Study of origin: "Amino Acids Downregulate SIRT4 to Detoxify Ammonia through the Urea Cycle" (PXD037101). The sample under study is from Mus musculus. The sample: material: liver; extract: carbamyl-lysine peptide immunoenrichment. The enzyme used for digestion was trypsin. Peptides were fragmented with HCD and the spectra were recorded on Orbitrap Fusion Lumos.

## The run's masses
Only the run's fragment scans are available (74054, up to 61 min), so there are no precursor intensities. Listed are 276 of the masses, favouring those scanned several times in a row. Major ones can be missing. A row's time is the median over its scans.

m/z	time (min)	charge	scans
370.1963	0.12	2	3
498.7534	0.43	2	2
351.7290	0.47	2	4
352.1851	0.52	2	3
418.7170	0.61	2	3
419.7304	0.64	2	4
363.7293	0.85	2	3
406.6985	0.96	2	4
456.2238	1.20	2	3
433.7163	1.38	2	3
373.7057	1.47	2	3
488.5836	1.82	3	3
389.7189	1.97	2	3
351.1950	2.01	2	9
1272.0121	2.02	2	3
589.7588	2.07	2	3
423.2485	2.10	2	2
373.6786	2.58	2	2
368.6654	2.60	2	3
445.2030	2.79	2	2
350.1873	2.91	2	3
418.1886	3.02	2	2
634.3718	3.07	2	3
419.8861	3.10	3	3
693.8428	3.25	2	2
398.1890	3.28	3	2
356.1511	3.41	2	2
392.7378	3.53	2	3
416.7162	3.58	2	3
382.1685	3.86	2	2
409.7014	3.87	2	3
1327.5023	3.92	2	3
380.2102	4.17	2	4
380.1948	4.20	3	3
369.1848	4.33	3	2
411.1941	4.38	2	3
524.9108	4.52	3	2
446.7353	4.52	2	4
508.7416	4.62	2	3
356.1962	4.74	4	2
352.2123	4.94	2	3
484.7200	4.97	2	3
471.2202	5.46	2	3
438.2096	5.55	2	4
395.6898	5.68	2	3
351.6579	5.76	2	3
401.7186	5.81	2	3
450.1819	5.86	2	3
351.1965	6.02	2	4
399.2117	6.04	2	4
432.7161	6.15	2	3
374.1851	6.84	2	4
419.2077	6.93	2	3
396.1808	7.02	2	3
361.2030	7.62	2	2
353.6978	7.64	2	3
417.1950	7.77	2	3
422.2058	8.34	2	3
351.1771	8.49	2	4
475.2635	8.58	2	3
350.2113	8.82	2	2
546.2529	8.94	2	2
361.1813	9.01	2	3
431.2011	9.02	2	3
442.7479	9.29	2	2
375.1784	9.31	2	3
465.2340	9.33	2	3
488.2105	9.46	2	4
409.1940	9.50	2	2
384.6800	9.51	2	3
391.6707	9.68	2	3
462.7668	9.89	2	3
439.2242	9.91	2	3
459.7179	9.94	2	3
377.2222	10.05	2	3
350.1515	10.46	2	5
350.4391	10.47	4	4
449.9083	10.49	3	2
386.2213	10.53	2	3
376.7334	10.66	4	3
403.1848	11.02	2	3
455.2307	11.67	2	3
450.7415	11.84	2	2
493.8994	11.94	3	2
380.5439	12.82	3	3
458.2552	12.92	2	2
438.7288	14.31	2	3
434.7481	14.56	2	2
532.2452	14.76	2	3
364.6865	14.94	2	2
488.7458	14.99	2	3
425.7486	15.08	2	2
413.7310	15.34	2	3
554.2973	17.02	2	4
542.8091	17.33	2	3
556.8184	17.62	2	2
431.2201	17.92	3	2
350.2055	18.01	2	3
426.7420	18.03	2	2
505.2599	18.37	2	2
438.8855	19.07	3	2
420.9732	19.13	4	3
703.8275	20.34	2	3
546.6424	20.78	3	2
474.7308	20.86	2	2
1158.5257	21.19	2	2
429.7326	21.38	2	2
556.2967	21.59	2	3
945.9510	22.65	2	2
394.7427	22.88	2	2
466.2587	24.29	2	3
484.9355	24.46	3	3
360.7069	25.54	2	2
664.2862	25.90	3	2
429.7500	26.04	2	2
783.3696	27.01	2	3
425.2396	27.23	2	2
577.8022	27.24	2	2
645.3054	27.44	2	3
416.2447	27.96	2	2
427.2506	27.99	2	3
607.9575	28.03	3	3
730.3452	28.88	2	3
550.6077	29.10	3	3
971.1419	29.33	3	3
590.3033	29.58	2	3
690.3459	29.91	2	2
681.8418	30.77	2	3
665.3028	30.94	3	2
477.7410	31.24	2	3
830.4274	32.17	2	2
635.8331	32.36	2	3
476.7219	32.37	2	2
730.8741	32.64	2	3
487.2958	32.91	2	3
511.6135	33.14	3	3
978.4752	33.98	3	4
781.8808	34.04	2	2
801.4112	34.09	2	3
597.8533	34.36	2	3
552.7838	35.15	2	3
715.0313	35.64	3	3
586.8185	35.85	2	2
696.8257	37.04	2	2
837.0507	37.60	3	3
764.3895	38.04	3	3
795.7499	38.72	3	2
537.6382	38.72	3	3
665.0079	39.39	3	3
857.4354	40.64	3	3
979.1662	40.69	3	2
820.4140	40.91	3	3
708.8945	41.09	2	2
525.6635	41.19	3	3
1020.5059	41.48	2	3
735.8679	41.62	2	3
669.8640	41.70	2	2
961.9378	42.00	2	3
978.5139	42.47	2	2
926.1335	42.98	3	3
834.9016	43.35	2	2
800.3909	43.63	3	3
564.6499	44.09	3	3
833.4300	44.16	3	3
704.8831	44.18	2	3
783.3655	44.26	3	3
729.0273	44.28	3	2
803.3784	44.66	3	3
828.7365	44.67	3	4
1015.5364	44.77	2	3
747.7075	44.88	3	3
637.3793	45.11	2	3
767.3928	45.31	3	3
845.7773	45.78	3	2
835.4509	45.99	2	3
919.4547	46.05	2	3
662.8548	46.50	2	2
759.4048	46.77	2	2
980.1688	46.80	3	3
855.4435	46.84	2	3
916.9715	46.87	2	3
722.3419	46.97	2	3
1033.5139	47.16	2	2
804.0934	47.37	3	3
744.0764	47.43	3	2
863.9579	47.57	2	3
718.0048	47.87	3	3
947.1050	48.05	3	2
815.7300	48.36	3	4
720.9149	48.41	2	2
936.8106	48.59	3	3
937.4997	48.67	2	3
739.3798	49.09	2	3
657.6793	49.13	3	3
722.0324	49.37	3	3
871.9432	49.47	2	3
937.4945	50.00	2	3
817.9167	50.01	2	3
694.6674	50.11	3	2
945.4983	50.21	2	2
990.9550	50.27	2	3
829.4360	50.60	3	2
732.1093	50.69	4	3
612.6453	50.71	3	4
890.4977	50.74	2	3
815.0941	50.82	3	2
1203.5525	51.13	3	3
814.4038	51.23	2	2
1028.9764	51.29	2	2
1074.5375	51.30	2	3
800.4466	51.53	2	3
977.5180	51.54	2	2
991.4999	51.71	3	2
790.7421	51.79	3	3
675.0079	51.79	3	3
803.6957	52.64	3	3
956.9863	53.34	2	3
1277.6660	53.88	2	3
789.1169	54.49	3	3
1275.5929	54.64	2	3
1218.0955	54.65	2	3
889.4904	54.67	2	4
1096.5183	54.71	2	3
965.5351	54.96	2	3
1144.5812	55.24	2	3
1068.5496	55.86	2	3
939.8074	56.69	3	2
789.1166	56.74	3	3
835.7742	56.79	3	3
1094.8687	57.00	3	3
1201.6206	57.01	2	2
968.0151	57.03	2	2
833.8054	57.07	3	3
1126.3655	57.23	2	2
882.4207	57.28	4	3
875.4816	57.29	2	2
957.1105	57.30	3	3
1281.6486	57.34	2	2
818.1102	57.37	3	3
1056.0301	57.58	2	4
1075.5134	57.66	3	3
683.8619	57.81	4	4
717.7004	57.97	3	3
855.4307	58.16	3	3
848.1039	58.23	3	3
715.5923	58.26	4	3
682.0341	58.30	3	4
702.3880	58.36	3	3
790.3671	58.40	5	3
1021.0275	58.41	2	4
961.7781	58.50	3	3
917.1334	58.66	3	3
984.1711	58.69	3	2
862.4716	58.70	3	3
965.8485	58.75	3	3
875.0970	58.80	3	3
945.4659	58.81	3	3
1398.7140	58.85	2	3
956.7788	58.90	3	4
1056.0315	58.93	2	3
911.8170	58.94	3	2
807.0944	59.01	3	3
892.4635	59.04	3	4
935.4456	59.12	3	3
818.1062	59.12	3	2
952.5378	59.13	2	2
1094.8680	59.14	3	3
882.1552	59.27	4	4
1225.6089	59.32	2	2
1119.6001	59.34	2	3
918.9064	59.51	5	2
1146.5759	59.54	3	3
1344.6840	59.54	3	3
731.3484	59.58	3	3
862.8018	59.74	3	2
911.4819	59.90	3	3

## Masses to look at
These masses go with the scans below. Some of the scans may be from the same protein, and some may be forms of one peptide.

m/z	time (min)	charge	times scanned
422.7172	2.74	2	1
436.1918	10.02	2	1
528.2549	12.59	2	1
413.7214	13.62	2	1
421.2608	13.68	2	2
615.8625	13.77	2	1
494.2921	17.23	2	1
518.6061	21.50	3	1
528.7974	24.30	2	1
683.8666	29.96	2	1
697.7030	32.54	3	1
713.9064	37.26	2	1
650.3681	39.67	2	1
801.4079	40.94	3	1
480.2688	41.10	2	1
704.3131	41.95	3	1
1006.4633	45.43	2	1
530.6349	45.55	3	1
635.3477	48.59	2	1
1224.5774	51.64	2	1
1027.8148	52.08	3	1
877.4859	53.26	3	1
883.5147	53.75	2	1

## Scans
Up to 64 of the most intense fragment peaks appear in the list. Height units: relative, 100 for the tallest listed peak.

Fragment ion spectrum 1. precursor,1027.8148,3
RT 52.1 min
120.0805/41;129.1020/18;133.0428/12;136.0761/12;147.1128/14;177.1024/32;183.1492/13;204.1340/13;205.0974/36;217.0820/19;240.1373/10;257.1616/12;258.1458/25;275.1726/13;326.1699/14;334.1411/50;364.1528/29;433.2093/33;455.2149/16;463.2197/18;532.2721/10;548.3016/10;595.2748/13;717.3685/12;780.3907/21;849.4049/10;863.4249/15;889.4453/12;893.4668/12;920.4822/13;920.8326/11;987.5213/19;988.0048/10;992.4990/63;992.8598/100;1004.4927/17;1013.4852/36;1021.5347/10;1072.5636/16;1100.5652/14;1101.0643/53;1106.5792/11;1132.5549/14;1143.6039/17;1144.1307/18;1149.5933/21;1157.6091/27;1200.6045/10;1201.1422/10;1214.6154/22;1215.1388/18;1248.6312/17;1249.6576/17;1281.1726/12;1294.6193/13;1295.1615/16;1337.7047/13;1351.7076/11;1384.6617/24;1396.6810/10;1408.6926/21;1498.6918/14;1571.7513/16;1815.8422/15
Peak labels: 147.11 y1 +K, 204.13 y2 +G, 595.27 y5 +EFD, 780.39 y6 +K(cam), 893.47 y7 +L, 1021.53 y8 +Q, 1149.59 y9 +Q, 1408.69 y11 +C(cam)V, 1571.75 y12 +Y, 1815.84 y14 +DE, 1013.49 y16^2+ +PI, 205.10 b2 +GF, 334.14 b3 +E, 433.21 b4 +V, 532.27 b5 +V, 129.10 y1-H2O, 1132.55 y9-NH3, 177.10 a2, 326.17 int PID, 455.21 int EPID, 120.08 immonium F, 133.04 immonium C(cam), 136.08 immonium Y
Match: GFEVVYMTEPIDEYC(cam)VQQLK(cam)EFDGK (prob. 0.90)
Protein: Heat shock protein HSP 90-beta (Hsp90ab1, P11499)

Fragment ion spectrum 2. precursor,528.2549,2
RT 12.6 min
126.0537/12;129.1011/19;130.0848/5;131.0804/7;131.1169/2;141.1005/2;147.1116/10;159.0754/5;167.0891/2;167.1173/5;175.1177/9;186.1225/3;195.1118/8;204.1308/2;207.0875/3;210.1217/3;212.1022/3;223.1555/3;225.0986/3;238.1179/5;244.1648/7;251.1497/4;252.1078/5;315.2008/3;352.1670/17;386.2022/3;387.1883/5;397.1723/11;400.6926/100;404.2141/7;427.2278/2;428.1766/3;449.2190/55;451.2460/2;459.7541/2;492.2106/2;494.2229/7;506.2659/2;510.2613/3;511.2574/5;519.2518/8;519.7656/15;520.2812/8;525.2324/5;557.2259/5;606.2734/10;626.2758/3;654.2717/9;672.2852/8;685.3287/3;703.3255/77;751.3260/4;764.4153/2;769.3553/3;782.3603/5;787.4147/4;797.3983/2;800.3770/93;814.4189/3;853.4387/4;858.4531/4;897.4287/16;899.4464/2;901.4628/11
Peak labels: 147.11 y1 +K, 404.21 y3 +QE, 606.27 y5 +SD, 703.33 y6 +P, 352.17 y6^2+, 800.38 y7 +P, 400.69 y7^2+, 897.43 y8 +P, 449.22 y8^2+, 159.08 b2 +GT, 129.10 y1-H2O, 130.08 y1-NH3, 386.20 y3-H2O, 387.19 y3-NH3, 782.36 y7-H2O, 238.12 b3-H2O, 131.08 a2, 519.25 precursor-H2O^2+, 167.12 int PP-CO, 195.11 int PP, 397.17 int PPSD, 428.18 int PSDQ, 494.22 int PPPSD, 525.23 int PPSDQ, 654.27 int PPSDQE
Match: GTPPPSDQEK (prob. 0.99)
Protein: Serine beta-lactamase-like protein LACTB, mitochondrial (Lactb, Q9EP89)

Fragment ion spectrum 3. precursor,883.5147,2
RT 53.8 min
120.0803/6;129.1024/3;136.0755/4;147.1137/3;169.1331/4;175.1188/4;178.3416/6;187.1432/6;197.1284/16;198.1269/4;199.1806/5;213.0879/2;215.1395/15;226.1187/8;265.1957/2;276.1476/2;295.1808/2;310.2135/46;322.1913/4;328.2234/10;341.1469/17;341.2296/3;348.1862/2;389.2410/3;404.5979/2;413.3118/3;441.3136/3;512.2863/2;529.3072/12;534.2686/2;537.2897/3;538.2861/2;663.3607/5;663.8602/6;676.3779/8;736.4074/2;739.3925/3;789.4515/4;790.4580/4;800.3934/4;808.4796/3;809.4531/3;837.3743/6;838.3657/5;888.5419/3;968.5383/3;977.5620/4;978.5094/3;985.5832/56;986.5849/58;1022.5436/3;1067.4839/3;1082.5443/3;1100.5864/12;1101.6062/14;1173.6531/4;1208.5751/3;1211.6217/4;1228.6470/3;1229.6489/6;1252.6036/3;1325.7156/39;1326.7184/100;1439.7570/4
Peak labels: 175.12 y1 +R, 529.31 y5, 676.38 y6 +F, 789.45 y7 +L, 888.54 y8 +V, 985.58 y9 +P, 1228.65 y11 +QD, 1325.72 y12 +P, 663.36 y12^2+, 215.14 b2 +IT, 328.22 b3 +I, 441.31 b4 +I, 977.56 b9, 512.29 y5-NH3, 968.54 y9-NH3, 1211.62 y11-NH3, 197.13 b2-H2O, 310.21 b3-H2O, 187.14 a2, 413.31 a4, 213.09 int DP, 226.12 int PQ, 341.15 int PQD, 120.08 immonium F, 663.86 y12^2+ isotope, 986.58 y9 isotope
Match: ITIIPQDPVLFPGSLR (prob. 0.99)
Protein: ATP-binding cassette sub-family C member 6 (Abcc6, Q9R1S7)

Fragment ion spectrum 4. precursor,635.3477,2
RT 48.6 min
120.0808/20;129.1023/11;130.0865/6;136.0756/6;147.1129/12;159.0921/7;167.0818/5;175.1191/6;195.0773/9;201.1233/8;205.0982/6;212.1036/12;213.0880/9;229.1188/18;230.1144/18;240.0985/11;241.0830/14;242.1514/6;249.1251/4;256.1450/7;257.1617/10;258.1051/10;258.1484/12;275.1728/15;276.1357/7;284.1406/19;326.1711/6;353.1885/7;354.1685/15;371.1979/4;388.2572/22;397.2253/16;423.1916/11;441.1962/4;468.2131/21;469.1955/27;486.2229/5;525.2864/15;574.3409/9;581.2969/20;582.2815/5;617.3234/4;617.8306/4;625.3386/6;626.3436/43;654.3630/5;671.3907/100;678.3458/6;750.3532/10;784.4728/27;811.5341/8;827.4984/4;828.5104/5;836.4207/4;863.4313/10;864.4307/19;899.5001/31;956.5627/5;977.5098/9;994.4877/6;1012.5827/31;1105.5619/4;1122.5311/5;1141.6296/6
Peak labels: 147.11 y1 +K, 275.17 y2 +Q, 388.26 y3 +L, 574.34 y4 +W, 671.39 y5 +P, 784.47 y6 +L, 899.50 y7 +D, 1012.58 y8 +L, 1141.63 y9 +E, 258.11 b2 +QE, 371.20 b3 +L, 486.22 b4 +D, 129.10 y1-H2O, 130.09 y1-NH3, 257.16 y2-H2O, 258.15 y2-NH3, 654.36 y5-NH3, 240.10 b2-H2O, 241.08 b2-NH3, 353.19 b3-H2O, 354.17 b3-NH3, 468.21 b4-H2O, 469.20 b4-NH3, 581.30 b5-H2O, 582.28 b5-NH3, 678.35 b6-H2O, 864.43 b7-H2O, 977.51 b8-H2O, 1105.56 b9-H2O, 230.11 a2, 626.34 precursor-H2O^2+, 201.12 int LD-CO, 229.12 int LD, 242.15 int LQ, 256.15 int PW-CO, 284.14 int PW, 326.17 int DLP, 397.23 int LPW, 525.29 int PWLQ, 159.09 immonium W
Match: QELDLPWLQK (prob. 0.99)
Protein: ATP-binding cassette sub-family C member 6 (Abcc6, Q9R1S7)

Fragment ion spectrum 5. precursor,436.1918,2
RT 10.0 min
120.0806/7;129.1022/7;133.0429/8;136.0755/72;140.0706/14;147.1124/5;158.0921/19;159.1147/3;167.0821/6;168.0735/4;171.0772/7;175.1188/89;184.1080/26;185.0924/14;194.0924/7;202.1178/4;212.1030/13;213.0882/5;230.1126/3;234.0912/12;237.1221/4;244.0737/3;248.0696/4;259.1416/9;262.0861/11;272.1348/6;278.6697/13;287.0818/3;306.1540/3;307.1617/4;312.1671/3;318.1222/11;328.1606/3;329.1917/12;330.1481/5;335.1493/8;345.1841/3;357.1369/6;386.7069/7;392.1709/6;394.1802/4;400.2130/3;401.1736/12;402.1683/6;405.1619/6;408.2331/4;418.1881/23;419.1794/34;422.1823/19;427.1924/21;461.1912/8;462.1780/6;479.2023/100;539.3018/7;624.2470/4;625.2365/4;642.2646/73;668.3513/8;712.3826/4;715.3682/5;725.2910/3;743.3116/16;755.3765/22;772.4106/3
Peak labels: 175.12 y1 +R, 335.15 y2 +C(cam), 422.18 y3 +S, 479.20 y4 +G, 642.26 y5 +Y, 743.31 y6 +T, 230.11 b2 +QT, 158.09 y1-NH3, 318.12 y2-NH3, 461.19 y4-H2O, 462.18 y4-NH3, 625.24 y5-NH3, 212.10 b2-H2O, 213.09 b2-NH3, 202.12 a2, 248.07 int SC(cam), 133.04 immonium C(cam), 136.08 immonium Y
Match: QTYGSC(cam)R (prob. 0.99)
Protein: Serine beta-lactamase-like protein LACTB, mitochondrial (Lactb, Q9EP89)

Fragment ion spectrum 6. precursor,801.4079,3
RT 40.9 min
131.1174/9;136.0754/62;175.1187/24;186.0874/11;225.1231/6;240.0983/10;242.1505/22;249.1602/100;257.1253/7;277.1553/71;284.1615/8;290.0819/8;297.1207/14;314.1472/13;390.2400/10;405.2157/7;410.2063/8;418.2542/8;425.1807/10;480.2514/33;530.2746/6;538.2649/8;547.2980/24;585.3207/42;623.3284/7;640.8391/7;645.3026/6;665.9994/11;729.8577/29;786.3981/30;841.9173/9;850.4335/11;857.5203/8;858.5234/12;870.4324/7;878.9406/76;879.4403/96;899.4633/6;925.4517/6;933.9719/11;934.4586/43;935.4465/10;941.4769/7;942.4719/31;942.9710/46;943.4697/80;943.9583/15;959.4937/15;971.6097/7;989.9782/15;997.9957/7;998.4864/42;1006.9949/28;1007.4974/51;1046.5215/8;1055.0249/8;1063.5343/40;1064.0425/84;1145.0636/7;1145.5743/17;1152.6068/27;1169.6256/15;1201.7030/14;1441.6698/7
Peak labels: 175.12 y1 +R, 418.25 y3 +SR, 547.30 y4 +E, 959.49 y8, 480.25 y8^2+, 1169.63 y10 +PL, 585.32 y10^2+, 729.86 y12^2+ +C(cam)E, 786.40 y13^2+ +L, 850.43 y14^2+ +Q, 878.94 y15^2+ +G, 942.97 y16^2+ +Q, 1006.99 y17^2+ +Q, 1063.53 y18^2+ +L, 1145.06 y19^2+ +Y, 277.16 b2 +LY, 390.24 b3 +L, 530.27 y4-NH3, 645.30 y5-NH3, 941.48 y8-H2O, 942.47 y8-NH3, 1152.61 y10-NH3, 640.84 y11-H2O^2+, 1441.67 y12-NH3, 841.92 y14-NH3^2+, 870.43 y15-NH3^2+, 933.97 y16-H2O^2+, 934.46 y16-NH3^2+, 998.00 y17-H2O^2+, 998.49 y17-NH3^2+, 1055.02 y18-NH3^2+, 249.16 a2, 186.09 int QG, 242.15 int LQ, 257.13 int QQ, 290.08 int C(cam)E, 314.15 int QQG, 405.22 int YLQ, 136.08 immonium Y, 879.44 y15^2+ isotope, 943.47 y16^2+ isotope, 1007.50 y17^2+ isotope, 1064.04 y18^2+ isotope, 1145.57 y19^2+ isotope
Match: LYLQQGQLC(cam)EPLPSLDESRR (prob. 0.99)
Protein: Nicotinate phosphoribosyltransferase (Naprt, Q8CC86)

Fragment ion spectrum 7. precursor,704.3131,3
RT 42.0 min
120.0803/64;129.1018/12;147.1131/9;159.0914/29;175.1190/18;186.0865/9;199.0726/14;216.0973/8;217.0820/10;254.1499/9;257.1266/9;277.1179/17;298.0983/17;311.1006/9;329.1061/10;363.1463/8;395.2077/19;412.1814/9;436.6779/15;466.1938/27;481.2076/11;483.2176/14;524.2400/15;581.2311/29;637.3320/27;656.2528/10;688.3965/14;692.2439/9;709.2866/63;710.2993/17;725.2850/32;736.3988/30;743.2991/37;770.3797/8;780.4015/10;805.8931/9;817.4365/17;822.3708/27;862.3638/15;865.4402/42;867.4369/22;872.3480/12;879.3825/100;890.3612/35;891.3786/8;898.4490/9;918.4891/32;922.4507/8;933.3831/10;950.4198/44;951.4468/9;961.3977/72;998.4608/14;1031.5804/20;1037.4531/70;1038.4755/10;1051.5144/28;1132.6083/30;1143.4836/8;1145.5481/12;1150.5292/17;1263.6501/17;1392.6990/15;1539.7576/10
Peak labels: 175.12 y1 +R, 466.19 y3 +C(cam)M, 709.29 y5 +QD, 822.37 y6 +L, 879.38 y7 +G, 950.42 y8 +A, 1037.45 y9 +S, 1150.53 y10 +L, 298.10 b2 +HC(cam), 656.25 b6, 743.30 b7 +S, 890.36 b8 +F, 961.40 b9 +A, 481.21 b9^2+, 692.24 y5-NH3, 862.36 y7-NH3, 933.38 y8-NH3, 581.23 b5-H2O, 725.29 b7-H2O, 363.15 b7-H2O^2+, 872.35 b8-H2O, 436.68 b8-H2O^2+, 1143.48 b11-H2O, 216.10 int SAG, 120.08 immonium F
Match: HC(cam)PFGGSFALSAGLQDC(cam)MR (prob. 0.99)
Protein: Nicotinate phosphoribosyltransferase (Naprt, Q8CC86)
Probably co-isolated: ESVNAAFEMTLTEGNKLEK [z=3] - 147.11 y1, 217.08 b2, 688.40 y6, 918.49 y8, 1031.58 y9, 1392.70 y12

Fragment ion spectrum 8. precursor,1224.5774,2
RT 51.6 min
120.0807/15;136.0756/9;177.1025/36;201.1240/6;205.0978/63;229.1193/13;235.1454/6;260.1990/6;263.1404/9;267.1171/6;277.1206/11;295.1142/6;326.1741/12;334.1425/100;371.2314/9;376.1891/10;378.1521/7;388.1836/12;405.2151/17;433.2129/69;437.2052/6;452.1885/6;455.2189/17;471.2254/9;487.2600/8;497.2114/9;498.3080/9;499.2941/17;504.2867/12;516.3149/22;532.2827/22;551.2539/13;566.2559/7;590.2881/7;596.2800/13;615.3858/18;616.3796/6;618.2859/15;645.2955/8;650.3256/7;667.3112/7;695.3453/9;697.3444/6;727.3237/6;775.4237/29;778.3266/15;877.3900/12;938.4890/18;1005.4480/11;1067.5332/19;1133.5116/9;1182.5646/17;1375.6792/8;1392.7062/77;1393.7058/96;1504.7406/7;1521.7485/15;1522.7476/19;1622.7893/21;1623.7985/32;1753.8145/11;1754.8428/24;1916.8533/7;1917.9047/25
Against scan 1, the neutral mass is about 633.28 Da lighter. The peaks in common include that scan's b2, b3, b4 and b5. Moved by the same mass: that scan's y9 to 516.31 (y4 here), y11 to 775.42 (y6 here), y12 to 938.49 (y7 here), y14 to 1182.56 (y9 here).
Peak labels: 260.20 y2 +LK, 516.31 y4 +QQ, 615.39 y5 +V, 775.42 y6 +C(cam), 938.49 y7 +Y, 1067.53 y8 +E, 1182.56 y9 +D, 1392.71 y11 +PI, 1521.75 y12 +E, 1622.79 y13 +T, 1753.81 y14 +M, 1916.85 y15 +Y, 205.10 b2 +GF, 334.14 b3 +E, 433.21 b4 +V, 532.28 b5 +V, 695.35 b6 +Y, 371.23 y3-NH3, 498.31 y4-H2O, 499.29 y4-NH3, 1375.68 y11-NH3, 1504.74 y12-NH3, 177.10 a2, 405.22 a4, 504.29 a5, 201.12 int EV-CO, 229.12 int EV, 235.15 int VY-CO, 263.14 int VY, 267.12 int YM-CO, 277.12 int FE, 295.11 int YM, 326.17 int PID, 376.19 int FEV, 455.22 int EPID, 618.29 int PIDEY, 120.08 immonium F, 136.08 immonium Y, 1393.71 y11 isotope, 1522.75 y12 isotope, 1623.80 y13 isotope
Match: GFEVVYMTEPIDEYC(cam)VQQLK (prob. 0.99)
Protein: Heat shock protein HSP 90-beta (Hsp90ab1, P11499)

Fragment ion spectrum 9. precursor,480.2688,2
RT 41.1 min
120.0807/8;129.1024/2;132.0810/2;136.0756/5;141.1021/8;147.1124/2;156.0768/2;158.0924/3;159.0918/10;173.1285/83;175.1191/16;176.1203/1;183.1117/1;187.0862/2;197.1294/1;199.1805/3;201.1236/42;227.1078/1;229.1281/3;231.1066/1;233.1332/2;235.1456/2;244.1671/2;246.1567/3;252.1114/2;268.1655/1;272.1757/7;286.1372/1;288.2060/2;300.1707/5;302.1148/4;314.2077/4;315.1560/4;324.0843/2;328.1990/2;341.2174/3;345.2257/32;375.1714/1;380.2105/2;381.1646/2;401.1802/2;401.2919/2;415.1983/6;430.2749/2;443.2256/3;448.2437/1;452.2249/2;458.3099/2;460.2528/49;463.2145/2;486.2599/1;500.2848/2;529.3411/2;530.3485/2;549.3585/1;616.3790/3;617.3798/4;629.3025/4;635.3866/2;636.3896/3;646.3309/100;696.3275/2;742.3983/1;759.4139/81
Peak labels: 175.12 y1 +R, 246.16 y2 +A, 345.23 y3 +V, 460.25 y4 +D, 646.33 y5 +W, 759.41 y6 +L, 380.21 y6^2+, 201.12 b2 +SL, 314.21 b3 +L, 500.28 b4 +W, 158.09 y1-NH3, 229.13 y2-NH3, 328.20 y3-NH3, 443.23 y4-NH3, 629.30 y5-NH3, 315.16 y5-NH3^2+, 742.40 y6-NH3, 183.11 b2-H2O, 173.13 a2, 272.18 int LW-CO, 300.17 int LW, 302.11 int WD, 401.18 int WDV, 415.20 int LWD, 159.09 immonium W, 176.12 y1 isotope
Match: SLLWDVAR (prob. 0.99)
Protein: ATP-binding cassette sub-family C member 6 (Abcc6, Q9R1S7)

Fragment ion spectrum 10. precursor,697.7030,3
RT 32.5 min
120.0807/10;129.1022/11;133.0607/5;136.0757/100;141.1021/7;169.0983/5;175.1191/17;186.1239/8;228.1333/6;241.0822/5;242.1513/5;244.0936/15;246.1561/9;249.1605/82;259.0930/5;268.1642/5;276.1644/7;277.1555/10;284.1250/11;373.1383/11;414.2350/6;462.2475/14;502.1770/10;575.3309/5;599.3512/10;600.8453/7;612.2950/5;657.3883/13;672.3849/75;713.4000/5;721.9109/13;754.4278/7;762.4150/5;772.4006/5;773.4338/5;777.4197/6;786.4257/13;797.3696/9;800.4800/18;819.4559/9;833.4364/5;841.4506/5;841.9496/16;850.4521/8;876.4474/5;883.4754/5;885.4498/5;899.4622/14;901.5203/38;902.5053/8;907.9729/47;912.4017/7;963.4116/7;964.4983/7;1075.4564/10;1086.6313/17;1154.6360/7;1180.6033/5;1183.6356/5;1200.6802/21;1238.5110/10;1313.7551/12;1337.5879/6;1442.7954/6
Peak labels: 175.12 y1 +R, 276.16 y2 +T, 462.25 y3 +W, 575.33 y4 +I, 672.38 y5 +P, 800.48 y6 +K, 901.52 y7 +T, 1086.63 y8 +K(cam), 1200.68 y9 +N, 600.85 y9^2+, 1313.76 y10 +L, 657.39 y10^2+, 1442.80 y11 +E, 721.91 y11^2+, 786.43 y12^2+ +E, 850.45 y13^2+ +Q, 907.97 y14^2+ +D, 964.50 y15^2+ +I, 277.16 b2 +YI, 1183.64 y9-NH3, 713.40 y11-NH3^2+, 777.42 y12-H2O^2+, 841.45 y13-H2O^2+, 841.95 y13-NH3^2+, 899.46 b14-H2O^2+, 249.16 a2, 228.13 int LN, 241.08 int EE-H2O, 244.09 int DQ, 259.09 int EE, 502.18 int DQEE, 136.08 immonium Y
Match: YIDQEELNK(cam)TKPIWTR (prob. 0.90)
Protein: Heat shock protein HSP 90-beta (Hsp90ab1, P11499) (or a close relative)

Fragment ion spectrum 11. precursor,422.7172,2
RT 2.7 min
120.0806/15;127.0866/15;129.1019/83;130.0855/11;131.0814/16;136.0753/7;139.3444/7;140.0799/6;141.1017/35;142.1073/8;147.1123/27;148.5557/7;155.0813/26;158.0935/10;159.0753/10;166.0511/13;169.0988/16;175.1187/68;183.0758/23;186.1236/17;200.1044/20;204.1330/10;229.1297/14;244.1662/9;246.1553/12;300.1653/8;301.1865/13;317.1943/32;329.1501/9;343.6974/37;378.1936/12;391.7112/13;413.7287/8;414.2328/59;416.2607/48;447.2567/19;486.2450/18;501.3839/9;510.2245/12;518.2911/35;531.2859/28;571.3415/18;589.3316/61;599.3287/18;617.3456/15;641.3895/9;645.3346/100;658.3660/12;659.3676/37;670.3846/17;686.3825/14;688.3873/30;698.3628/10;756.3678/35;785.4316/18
Peak labels: 175.12 y1 +R, 246.16 y2 +A, 317.19 y3 +A, 416.26 y4 +V, 531.29 y5 +D, 645.33 y6 +N, 200.10 b2 +AQ, 158.09 y1-NH3, 229.13 y2-NH3, 300.17 y3-NH3, 756.37 y7-NH3, 378.19 y7-H2O^2+, 183.08 b2-NH3, 510.22 b5-H2O
Match: AQNDVAAR (prob. 0.99)
Protein: RanBP-type and C3HC4-type zinc finger-containing protein 1 (Rbck1, Q9WUB0)
Probably co-isolated: TGPAATQAK [z=2] - 147.11 y1, 159.08 b2, 447.26 y4, 518.29 y5, 589.33 y6, 686.38 y7

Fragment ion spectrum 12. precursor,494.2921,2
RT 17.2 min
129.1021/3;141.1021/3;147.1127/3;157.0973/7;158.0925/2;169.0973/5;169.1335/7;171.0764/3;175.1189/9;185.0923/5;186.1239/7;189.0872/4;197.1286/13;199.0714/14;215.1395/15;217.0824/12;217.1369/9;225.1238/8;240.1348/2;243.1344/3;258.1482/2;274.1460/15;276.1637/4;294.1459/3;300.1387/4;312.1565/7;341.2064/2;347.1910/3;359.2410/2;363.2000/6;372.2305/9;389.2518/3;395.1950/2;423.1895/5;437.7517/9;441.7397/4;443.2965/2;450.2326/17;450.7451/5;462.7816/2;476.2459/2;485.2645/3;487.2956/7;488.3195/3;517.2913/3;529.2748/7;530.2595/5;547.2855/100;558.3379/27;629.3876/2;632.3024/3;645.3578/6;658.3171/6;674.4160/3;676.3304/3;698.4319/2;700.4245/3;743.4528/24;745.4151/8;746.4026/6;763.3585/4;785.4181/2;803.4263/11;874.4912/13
Peak labels: 175.12 y1 +R, 359.24 y3 +AL, 487.30 y4 +Q, 558.34 y5 +A, 743.45 y6 +K(cam), 372.23 y6^2+, 874.49 y7 +M, 437.75 y7^2+, 158.09 y1-NH3, 217.14 a2
Match: IMK(cam)AQALR (prob. 0.75)
Protein: Heat shock protein HSP 90-beta (Hsp90ab1, P11499) (or a close relative), if the peptide is right

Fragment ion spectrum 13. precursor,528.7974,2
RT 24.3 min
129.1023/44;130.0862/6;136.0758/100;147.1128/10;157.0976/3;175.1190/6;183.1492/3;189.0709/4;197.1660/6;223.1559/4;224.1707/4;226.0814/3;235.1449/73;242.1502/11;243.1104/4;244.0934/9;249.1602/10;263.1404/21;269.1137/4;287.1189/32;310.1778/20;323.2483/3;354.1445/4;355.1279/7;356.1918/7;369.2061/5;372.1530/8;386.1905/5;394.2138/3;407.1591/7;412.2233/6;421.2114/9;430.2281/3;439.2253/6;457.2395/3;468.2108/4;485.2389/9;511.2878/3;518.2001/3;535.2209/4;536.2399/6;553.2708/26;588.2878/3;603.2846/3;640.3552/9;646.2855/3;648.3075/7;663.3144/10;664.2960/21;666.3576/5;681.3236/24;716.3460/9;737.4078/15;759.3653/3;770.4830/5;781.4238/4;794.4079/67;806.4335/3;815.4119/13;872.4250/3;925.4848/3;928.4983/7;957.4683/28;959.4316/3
Peak labels: 287.12 y2 +HM, 386.19 y3 +V, 588.29 y5 +TT, 716.35 y7 +GA, 815.41 y8 +V, 928.50 y9 +L, 770.48 b8, 323.25 b3-H2O
Match: KLVGATTVHM (prob. 0.90)
Protein: D-glutamate cyclase, mitochondrial (Dglucy, Q8BH86)
Probably co-isolated: VYLQNEYK [z=2] - 147.11 y1, 263.14 b2, 310.18 y2, 439.23 y3, 681.32 y5, 794.41 y6, 957.47 y7

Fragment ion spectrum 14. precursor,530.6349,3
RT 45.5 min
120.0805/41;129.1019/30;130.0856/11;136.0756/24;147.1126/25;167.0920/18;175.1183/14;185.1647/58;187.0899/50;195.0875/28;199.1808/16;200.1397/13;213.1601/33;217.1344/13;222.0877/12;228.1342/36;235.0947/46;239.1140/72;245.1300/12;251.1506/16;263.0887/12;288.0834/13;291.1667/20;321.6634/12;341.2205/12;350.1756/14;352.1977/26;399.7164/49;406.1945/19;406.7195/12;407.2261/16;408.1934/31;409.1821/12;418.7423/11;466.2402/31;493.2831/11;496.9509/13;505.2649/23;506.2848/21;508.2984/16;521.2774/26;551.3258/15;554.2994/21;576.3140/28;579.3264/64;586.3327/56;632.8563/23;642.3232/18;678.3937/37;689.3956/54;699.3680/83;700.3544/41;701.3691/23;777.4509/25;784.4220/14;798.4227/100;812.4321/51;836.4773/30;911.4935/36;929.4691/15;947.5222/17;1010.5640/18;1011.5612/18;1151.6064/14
Peak labels: none
Match: unidentified

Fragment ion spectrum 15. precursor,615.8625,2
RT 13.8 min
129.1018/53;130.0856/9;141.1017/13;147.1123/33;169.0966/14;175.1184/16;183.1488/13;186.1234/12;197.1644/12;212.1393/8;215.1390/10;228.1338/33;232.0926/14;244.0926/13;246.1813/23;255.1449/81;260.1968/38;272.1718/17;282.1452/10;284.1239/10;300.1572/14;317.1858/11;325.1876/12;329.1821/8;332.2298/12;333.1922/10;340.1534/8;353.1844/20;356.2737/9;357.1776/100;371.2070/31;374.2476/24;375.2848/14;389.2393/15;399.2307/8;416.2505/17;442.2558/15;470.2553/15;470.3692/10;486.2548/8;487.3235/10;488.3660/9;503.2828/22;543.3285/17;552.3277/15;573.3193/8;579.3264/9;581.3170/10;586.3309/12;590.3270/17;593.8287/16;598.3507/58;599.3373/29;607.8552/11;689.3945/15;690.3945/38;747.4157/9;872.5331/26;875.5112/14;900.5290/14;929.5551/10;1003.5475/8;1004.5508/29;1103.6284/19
Peak labels: 175.12 y1 +R, 590.33 y5, 689.39 y6 +V, 1003.55 y8 +EK(cam)
Match: KVEK(cam)VTISNR (prob. 0.35)
Protein: Heat shock protein HSP 90-beta (Hsp90ab1, P11499), if the peptide is right

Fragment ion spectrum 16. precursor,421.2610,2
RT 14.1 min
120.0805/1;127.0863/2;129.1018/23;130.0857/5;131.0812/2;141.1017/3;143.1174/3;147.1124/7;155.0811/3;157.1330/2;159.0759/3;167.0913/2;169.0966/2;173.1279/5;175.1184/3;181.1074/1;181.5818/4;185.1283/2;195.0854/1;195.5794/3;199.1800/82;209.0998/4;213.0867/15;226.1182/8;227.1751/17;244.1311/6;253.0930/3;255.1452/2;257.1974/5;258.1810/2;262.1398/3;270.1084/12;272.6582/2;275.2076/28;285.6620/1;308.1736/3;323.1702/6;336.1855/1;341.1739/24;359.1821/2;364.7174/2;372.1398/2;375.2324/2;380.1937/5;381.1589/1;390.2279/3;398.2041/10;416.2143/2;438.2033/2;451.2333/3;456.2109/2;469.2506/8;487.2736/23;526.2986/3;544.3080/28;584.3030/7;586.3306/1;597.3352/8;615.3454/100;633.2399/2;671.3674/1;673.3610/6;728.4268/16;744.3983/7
Peak labels: 147.11 y1 +K, 275.21 y2 +K, 544.31 y5 +GPD, 272.66 y5^2+, 615.35 y6 +A, 308.17 y6^2+, 728.43 y7 +I, 364.72 y7^2+, 227.18 b2 +LI, 129.10 y1-H2O, 130.09 y1-NH3, 257.20 y2-H2O, 258.18 y2-NH3, 526.30 y5-H2O, 597.34 y6-H2O, 199.18 a2, 127.09 int GP-CO, 155.08 int GP, 157.13 int IA-CO, 185.13 int IA, 213.09 int PD, 226.12 int AGP, 244.13 int DK, 270.11 int GPD, 398.20 int GPDK
Match: LIAGPDKK (prob. 0.99)
Protein: Nicotinate phosphoribosyltransferase (Naprt, Q8CC86)

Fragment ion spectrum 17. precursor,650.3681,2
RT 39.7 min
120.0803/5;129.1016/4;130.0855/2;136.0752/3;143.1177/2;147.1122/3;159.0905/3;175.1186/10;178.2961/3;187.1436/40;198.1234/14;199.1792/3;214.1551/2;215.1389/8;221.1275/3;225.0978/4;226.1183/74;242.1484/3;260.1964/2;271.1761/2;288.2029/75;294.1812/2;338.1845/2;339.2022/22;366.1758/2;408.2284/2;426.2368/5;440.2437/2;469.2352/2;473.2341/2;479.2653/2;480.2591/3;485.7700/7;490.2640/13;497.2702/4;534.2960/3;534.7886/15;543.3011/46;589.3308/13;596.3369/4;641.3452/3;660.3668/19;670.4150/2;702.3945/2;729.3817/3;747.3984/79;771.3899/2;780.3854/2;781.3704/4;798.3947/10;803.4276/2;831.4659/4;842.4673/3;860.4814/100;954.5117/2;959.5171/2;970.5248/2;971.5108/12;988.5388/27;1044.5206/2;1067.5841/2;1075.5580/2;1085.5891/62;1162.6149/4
Peak labels: 175.12 y1 +R, 288.20 y2 +I, 490.26 y4 +SD, 589.33 y5 +V, 660.37 y6 +A, 747.40 y7 +S, 860.48 y8 +L, 988.54 y9 +Q, 1085.59 y10 +P, 543.30 y10^2+, 215.14 b2 +TL, 271.18 y2-NH3, 473.23 y4-NH3, 729.38 y7-H2O, 842.47 y8-H2O, 970.52 y9-H2O, 971.51 y9-NH3, 485.77 y9-H2O^2+, 1067.58 y10-H2O, 534.30 y10-H2O^2+, 534.79 y10-NH3^2+, 294.18 b3-H2O, 187.14 a2, 198.12 int PQ-CO, 214.16 int QL-CO, 226.12 int PQ, 242.15 int QL, 339.20 int LPQ, 426.24 int PQLS, 497.27 int PQLSA, 596.34 int PQLSAV
Match: TLPQLSAVSDIR (prob. 0.99)
Protein: D-glutamate cyclase, mitochondrial (Dglucy, Q8BH86)

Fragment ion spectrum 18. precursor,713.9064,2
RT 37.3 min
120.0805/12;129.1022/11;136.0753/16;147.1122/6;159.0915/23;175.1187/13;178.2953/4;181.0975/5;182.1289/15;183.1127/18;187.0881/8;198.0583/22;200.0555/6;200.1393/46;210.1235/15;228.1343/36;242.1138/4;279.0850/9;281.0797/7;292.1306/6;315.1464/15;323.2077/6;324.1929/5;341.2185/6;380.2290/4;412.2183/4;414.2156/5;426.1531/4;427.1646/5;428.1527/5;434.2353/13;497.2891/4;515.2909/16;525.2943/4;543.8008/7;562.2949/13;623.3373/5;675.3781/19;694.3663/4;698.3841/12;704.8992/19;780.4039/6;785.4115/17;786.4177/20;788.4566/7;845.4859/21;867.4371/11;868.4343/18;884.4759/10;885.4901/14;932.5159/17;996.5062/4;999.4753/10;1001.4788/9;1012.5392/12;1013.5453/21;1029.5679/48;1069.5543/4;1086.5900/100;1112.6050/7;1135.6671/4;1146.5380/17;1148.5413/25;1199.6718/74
Peak labels: 175.12 y1 +R, 434.24 y4 +GTT, 562.29 y5 +Q, 675.38 y6 +L, 788.46 y7 +L, 845.49 y8 +G, 932.52 y9 +S, 1029.57 y10 +P, 515.29 y10^2+, 1086.59 y11 +G, 543.80 y11^2+, 1199.67 y12 +I, 228.13 b2 +QV, 341.22 b3 +I, 1012.54 y10-NH3, 1069.55 y11-NH3, 210.12 b2-H2O, 323.21 b3-H2O, 324.19 b3-NH3, 380.23 b4-H2O, 200.14 a2, 704.90 precursor-H2O^2+, 242.11 int GPS
Match: QVIGPSGLLQGTTR (prob. 0.99)
Protein: ATP-binding cassette sub-family C member 6 (Abcc6, Q9R1S7)

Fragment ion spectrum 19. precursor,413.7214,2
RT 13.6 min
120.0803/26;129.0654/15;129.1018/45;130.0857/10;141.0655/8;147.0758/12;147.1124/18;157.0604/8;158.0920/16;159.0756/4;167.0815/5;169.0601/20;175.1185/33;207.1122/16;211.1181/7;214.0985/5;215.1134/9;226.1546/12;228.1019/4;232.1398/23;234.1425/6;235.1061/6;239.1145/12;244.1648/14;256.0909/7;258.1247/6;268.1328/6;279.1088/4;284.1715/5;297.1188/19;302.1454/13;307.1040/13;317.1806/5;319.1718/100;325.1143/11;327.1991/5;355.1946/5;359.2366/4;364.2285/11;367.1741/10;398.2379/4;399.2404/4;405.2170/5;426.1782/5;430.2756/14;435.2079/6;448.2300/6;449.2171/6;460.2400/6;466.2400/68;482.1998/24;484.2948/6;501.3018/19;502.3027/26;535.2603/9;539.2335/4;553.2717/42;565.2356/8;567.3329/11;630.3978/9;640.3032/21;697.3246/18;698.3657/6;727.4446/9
Peak labels: 175.12 y1 +R, 359.24 y3 +AL, 430.28 y4 +A, 567.33 y5 +H, 284.17 y5^2+, 698.37 y6 +M, 539.23 b5, 158.09 y1-NH3
Match: QMHAALR (prob. 0.90)
Protein: ATP-binding cassette sub-family C member 6 (Abcc6, Q9R1S7)

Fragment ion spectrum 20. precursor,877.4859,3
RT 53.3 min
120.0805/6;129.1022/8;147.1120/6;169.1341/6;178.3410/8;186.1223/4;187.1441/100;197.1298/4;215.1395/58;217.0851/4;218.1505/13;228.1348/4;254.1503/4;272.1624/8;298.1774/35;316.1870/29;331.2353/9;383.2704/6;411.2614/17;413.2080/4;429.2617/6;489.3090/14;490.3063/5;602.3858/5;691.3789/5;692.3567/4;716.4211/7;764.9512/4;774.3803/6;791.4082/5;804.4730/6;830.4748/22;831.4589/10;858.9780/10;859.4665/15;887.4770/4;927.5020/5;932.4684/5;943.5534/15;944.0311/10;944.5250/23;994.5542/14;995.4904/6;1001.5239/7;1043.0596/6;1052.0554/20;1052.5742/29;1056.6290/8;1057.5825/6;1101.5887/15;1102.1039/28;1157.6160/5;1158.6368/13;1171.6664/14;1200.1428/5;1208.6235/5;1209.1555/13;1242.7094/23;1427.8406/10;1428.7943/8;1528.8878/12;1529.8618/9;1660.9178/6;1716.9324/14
Peak labels: 147.11 y1 +K, 218.15 y2 +A, 331.24 y3 +I, 489.31 y5 +GT, 602.39 y6 +L, 716.42 y7 +N, 830.47 y8 +N, 943.55 y9 +I, 1056.63 y10 +L, 1171.67 y11 +D, 1242.71 y12 +A, 1427.84 y13 +K(cam), 1528.89 y14 +T, 764.95 y14^2+, 1716.93 y16 +GM, 858.98 y16^2+, 944.03 y18^2+ +GI, 994.55 y19^2+ +T, 1052.06 y20^2+ +D, 1101.59 y21^2+ +V, 215.14 b2 +TL, 316.19 b3 +T, 129.10 y1-H2O, 1043.06 y20-H2O^2+, 1200.14 y23-NH3^2+, 197.13 b2-H2O, 298.18 b3-H2O, 411.26 b4-H2O, 187.14 a2, 228.13 int IN, 254.15 int TGI-H2O, 272.16 int TGI, 944.53 y18^2+ isotope
Match: TLTIVDTGIGMTK(cam)ADLINNLGTIAK (prob. 0.45); alternatively TLTLVDTGIGMTK(cam)ADLINNLGTIAK (prob. 0.45)
Mass alone cannot separate the I and L versions.
Protein: Heat shock protein HSP 90-beta (Hsp90ab1, P11499) (or a close relative)

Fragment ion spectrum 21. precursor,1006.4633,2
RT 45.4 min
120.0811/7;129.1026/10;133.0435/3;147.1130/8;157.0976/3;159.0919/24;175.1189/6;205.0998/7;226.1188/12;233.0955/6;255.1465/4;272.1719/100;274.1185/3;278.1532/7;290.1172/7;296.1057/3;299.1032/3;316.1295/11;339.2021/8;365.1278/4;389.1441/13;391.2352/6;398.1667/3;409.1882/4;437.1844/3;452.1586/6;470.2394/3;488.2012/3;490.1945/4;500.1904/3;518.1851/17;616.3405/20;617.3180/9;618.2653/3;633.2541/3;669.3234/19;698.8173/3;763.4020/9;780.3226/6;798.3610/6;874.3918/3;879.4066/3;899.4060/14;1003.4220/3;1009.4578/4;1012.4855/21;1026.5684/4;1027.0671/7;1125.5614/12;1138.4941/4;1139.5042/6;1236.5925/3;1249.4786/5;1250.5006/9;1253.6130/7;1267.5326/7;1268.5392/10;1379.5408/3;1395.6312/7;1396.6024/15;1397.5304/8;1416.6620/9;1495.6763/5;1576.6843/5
Peak labels: 147.11 y1 +K, 278.15 y2 +M, 391.24 y3 +L, 616.34 y5 +PQ, 763.40 y6 +F, 1395.63 y11, 389.14 b3 +SDW, 518.19 b4 +E, 874.39 b7 +VKE, 1003.42 b8 +E, 1249.48 b10 +MD, 129.10 y1-H2O, 1379.54 b11-NH3, 339.20 int PQL, 470.24 int PQLM, 120.08 immonium F, 159.09 immonium W
Match: SDWEVKEEMDFPQLMK (prob. 0.99)
Protein: Eukaryotic translation initiation factor 3 subunit D (Eif3d, O70194)

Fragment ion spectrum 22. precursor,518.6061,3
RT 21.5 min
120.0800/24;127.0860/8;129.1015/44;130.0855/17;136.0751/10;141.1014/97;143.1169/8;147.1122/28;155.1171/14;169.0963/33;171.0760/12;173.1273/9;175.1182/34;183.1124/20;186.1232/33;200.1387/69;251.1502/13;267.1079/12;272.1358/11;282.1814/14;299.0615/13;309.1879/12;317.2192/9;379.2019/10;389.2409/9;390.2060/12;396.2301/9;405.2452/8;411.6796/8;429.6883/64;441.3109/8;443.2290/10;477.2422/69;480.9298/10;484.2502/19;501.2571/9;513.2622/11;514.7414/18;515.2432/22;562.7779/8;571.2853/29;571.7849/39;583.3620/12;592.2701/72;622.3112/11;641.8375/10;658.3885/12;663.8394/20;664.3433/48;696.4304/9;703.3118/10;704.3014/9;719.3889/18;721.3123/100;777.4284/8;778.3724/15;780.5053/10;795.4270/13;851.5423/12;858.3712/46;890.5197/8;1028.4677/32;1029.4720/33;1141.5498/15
Peak labels: 175.12 y1 +R, 390.21 y3 +TN, 477.24 y4 +S, 592.27 y5 +D, 721.31 y6 +E, 858.37 y7 +H, 429.69 y7^2+, 1028.47 y9 +GI, 514.74 y9^2+, 1141.55 y10 +L, 571.29 y10^2+, 663.84 y11^2+ +K(cam), 583.36 b5, 696.43 b6 +I, 272.14 y2-NH3, 703.31 y6-H2O, 562.78 y10-NH3^2+, 396.23 b3-NH3, 200.14 a2, 251.15 int IH, 267.11 int HE, 515.24 y9^2+ isotope, 571.78 y10^2+ isotope, 1029.47 y9 isotope
Match: NLK(cam)LGIHEDSTNR (prob. 0.90)
Protein: Heat shock protein HSP 90-beta (Hsp90ab1, P11499)

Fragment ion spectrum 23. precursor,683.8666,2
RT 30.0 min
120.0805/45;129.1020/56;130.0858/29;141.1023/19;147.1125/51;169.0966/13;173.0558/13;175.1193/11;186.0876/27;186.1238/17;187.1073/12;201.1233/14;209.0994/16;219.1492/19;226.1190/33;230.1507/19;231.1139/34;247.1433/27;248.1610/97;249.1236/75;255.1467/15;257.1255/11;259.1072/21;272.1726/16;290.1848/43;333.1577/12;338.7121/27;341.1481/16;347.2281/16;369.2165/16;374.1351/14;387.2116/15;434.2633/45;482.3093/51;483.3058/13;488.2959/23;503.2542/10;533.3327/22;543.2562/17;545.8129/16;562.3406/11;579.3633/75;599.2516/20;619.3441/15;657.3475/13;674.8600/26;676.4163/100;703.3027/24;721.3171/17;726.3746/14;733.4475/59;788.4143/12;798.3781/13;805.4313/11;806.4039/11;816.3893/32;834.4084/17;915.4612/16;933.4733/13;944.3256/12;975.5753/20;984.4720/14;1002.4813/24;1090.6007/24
Peak labels: 147.11 y1 +K, 248.16 y2 +T, 347.23 y3 +V, 434.26 y4 +S, 533.33 y5 +V, 733.45 y7 +SL, 975.58 y9 +GK(cam), 488.30 y9^2+, 1090.60 y10 +D, 545.81 y10^2+, 619.34 y11^2+ +F, 721.32 b6, 834.41 b7 +L, 933.47 b8 +V, 129.10 y1-H2O, 130.09 y1-NH3, 230.15 y2-H2O, 259.11 b2-H2O, 374.14 b3-H2O, 703.30 b6-H2O, 816.39 b7-H2O, 915.46 b8-H2O, 1002.48 b9-H2O, 249.12 a2, 806.40 a7, 674.86 precursor-H2O^2+, 169.10 int VS-H2O, 173.06 int DG, 187.11 int VS, 201.12 int SL, 120.08 immonium F
Match: EFDGK(cam)SLVSVTK (prob. 0.70)
Protein: Heat shock protein HSP 90-beta (Hsp90ab1, P11499), if the peptide is right

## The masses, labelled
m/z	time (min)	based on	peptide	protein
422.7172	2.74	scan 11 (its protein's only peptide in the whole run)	AQNDVAAR	Rbck1 (rests on one peptide)
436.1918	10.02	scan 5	QTYGSC(cam)R	Lactb
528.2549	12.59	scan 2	GTPPPSDQEK	Lactb
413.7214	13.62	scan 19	QMHAALR	Abcc6
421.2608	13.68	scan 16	LIAGPDKK	Naprt
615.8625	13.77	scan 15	KVEK(cam)VTISNR (only a guess)	Hsp90ab1, if the peptide is right
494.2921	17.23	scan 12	IMK(cam)AQALR (uncertain)	Hsp90ab1 (or a close relative), if the peptide is right
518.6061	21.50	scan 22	NLK(cam)LGIHEDSTNR	Hsp90ab1
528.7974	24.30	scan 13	KLVGATTVHM	Dglucy
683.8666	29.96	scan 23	EFDGK(cam)SLVSVTK (uncertain)	Hsp90ab1, if the peptide is right
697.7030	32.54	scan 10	YIDQEELNK(cam)TKPIWTR	Hsp90ab1 (or a close relative)
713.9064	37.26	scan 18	QVIGPSGLLQGTTR	Abcc6
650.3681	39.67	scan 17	TLPQLSAVSDIR	Dglucy
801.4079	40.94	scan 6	LYLQQGQLC(cam)EPLPSLDESRR	Naprt
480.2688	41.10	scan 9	SLLWDVAR	Abcc6
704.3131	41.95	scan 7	HC(cam)PFGGSFALSAGLQDC(cam)MR	Naprt
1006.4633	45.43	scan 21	SDWEVKEEMDFPQLMK	Eif3d
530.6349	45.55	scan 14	unknown	-
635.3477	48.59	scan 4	QELDLPWLQK	Abcc6
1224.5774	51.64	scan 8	GFEVVYMTEPIDEYC(cam)VQQLK	Hsp90ab1
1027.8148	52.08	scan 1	GFEVVYMTEPIDEYC(cam)VQQLK(cam)EFDGK	Hsp90ab1
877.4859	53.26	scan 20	TLTIVDTGIGMTK(cam)ADLINNLGTIAK (I or L uncertain)	Hsp90ab1 (or a close relative)
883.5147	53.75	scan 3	ITIIPQDPVLFPGSLR	Abcc6

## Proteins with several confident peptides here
- Scans 1, 8, 10, 20 and 22: 5 peptides of Heat shock protein HSP 90-beta (Hsp90ab1, P11499). These scans cover residues 83-107, 276-291, 436-448 and 507-531 of its 724 residues. 2 of the peptides could also come from a close relative. Scans 12, 15 and 23 may belong here too.
- Scans 2 and 5: 2 peptides of Serine beta-lactamase-like protein LACTB, mitochondrial (Lactb, Q9EP89). These scans cover residues 242-251 and 475-481 of its 551 residues.
- Scans 3, 4, 9, 18 and 19: 5 peptides of ATP-binding cassette sub-family C member 6 (Abcc6, Q9R1S7). These scans cover residues 713-722, 792-805, 976-982, 1018-1025 and 1337-1352 of its 1498 residues.
- Scans 6, 7 and 16: 3 peptides of Nicotinate phosphoribosyltransferase (Naprt, Q8CC86). These scans cover residues 47-65, 157-164 and 476-495 of its 538 residues.
- Scans 13 and 17: 2 peptides of D-glutamate cyclase, mitochondrial (Dglucy, Q8BH86). These scans cover residues 72-83 and 608-617 of its 617 residues.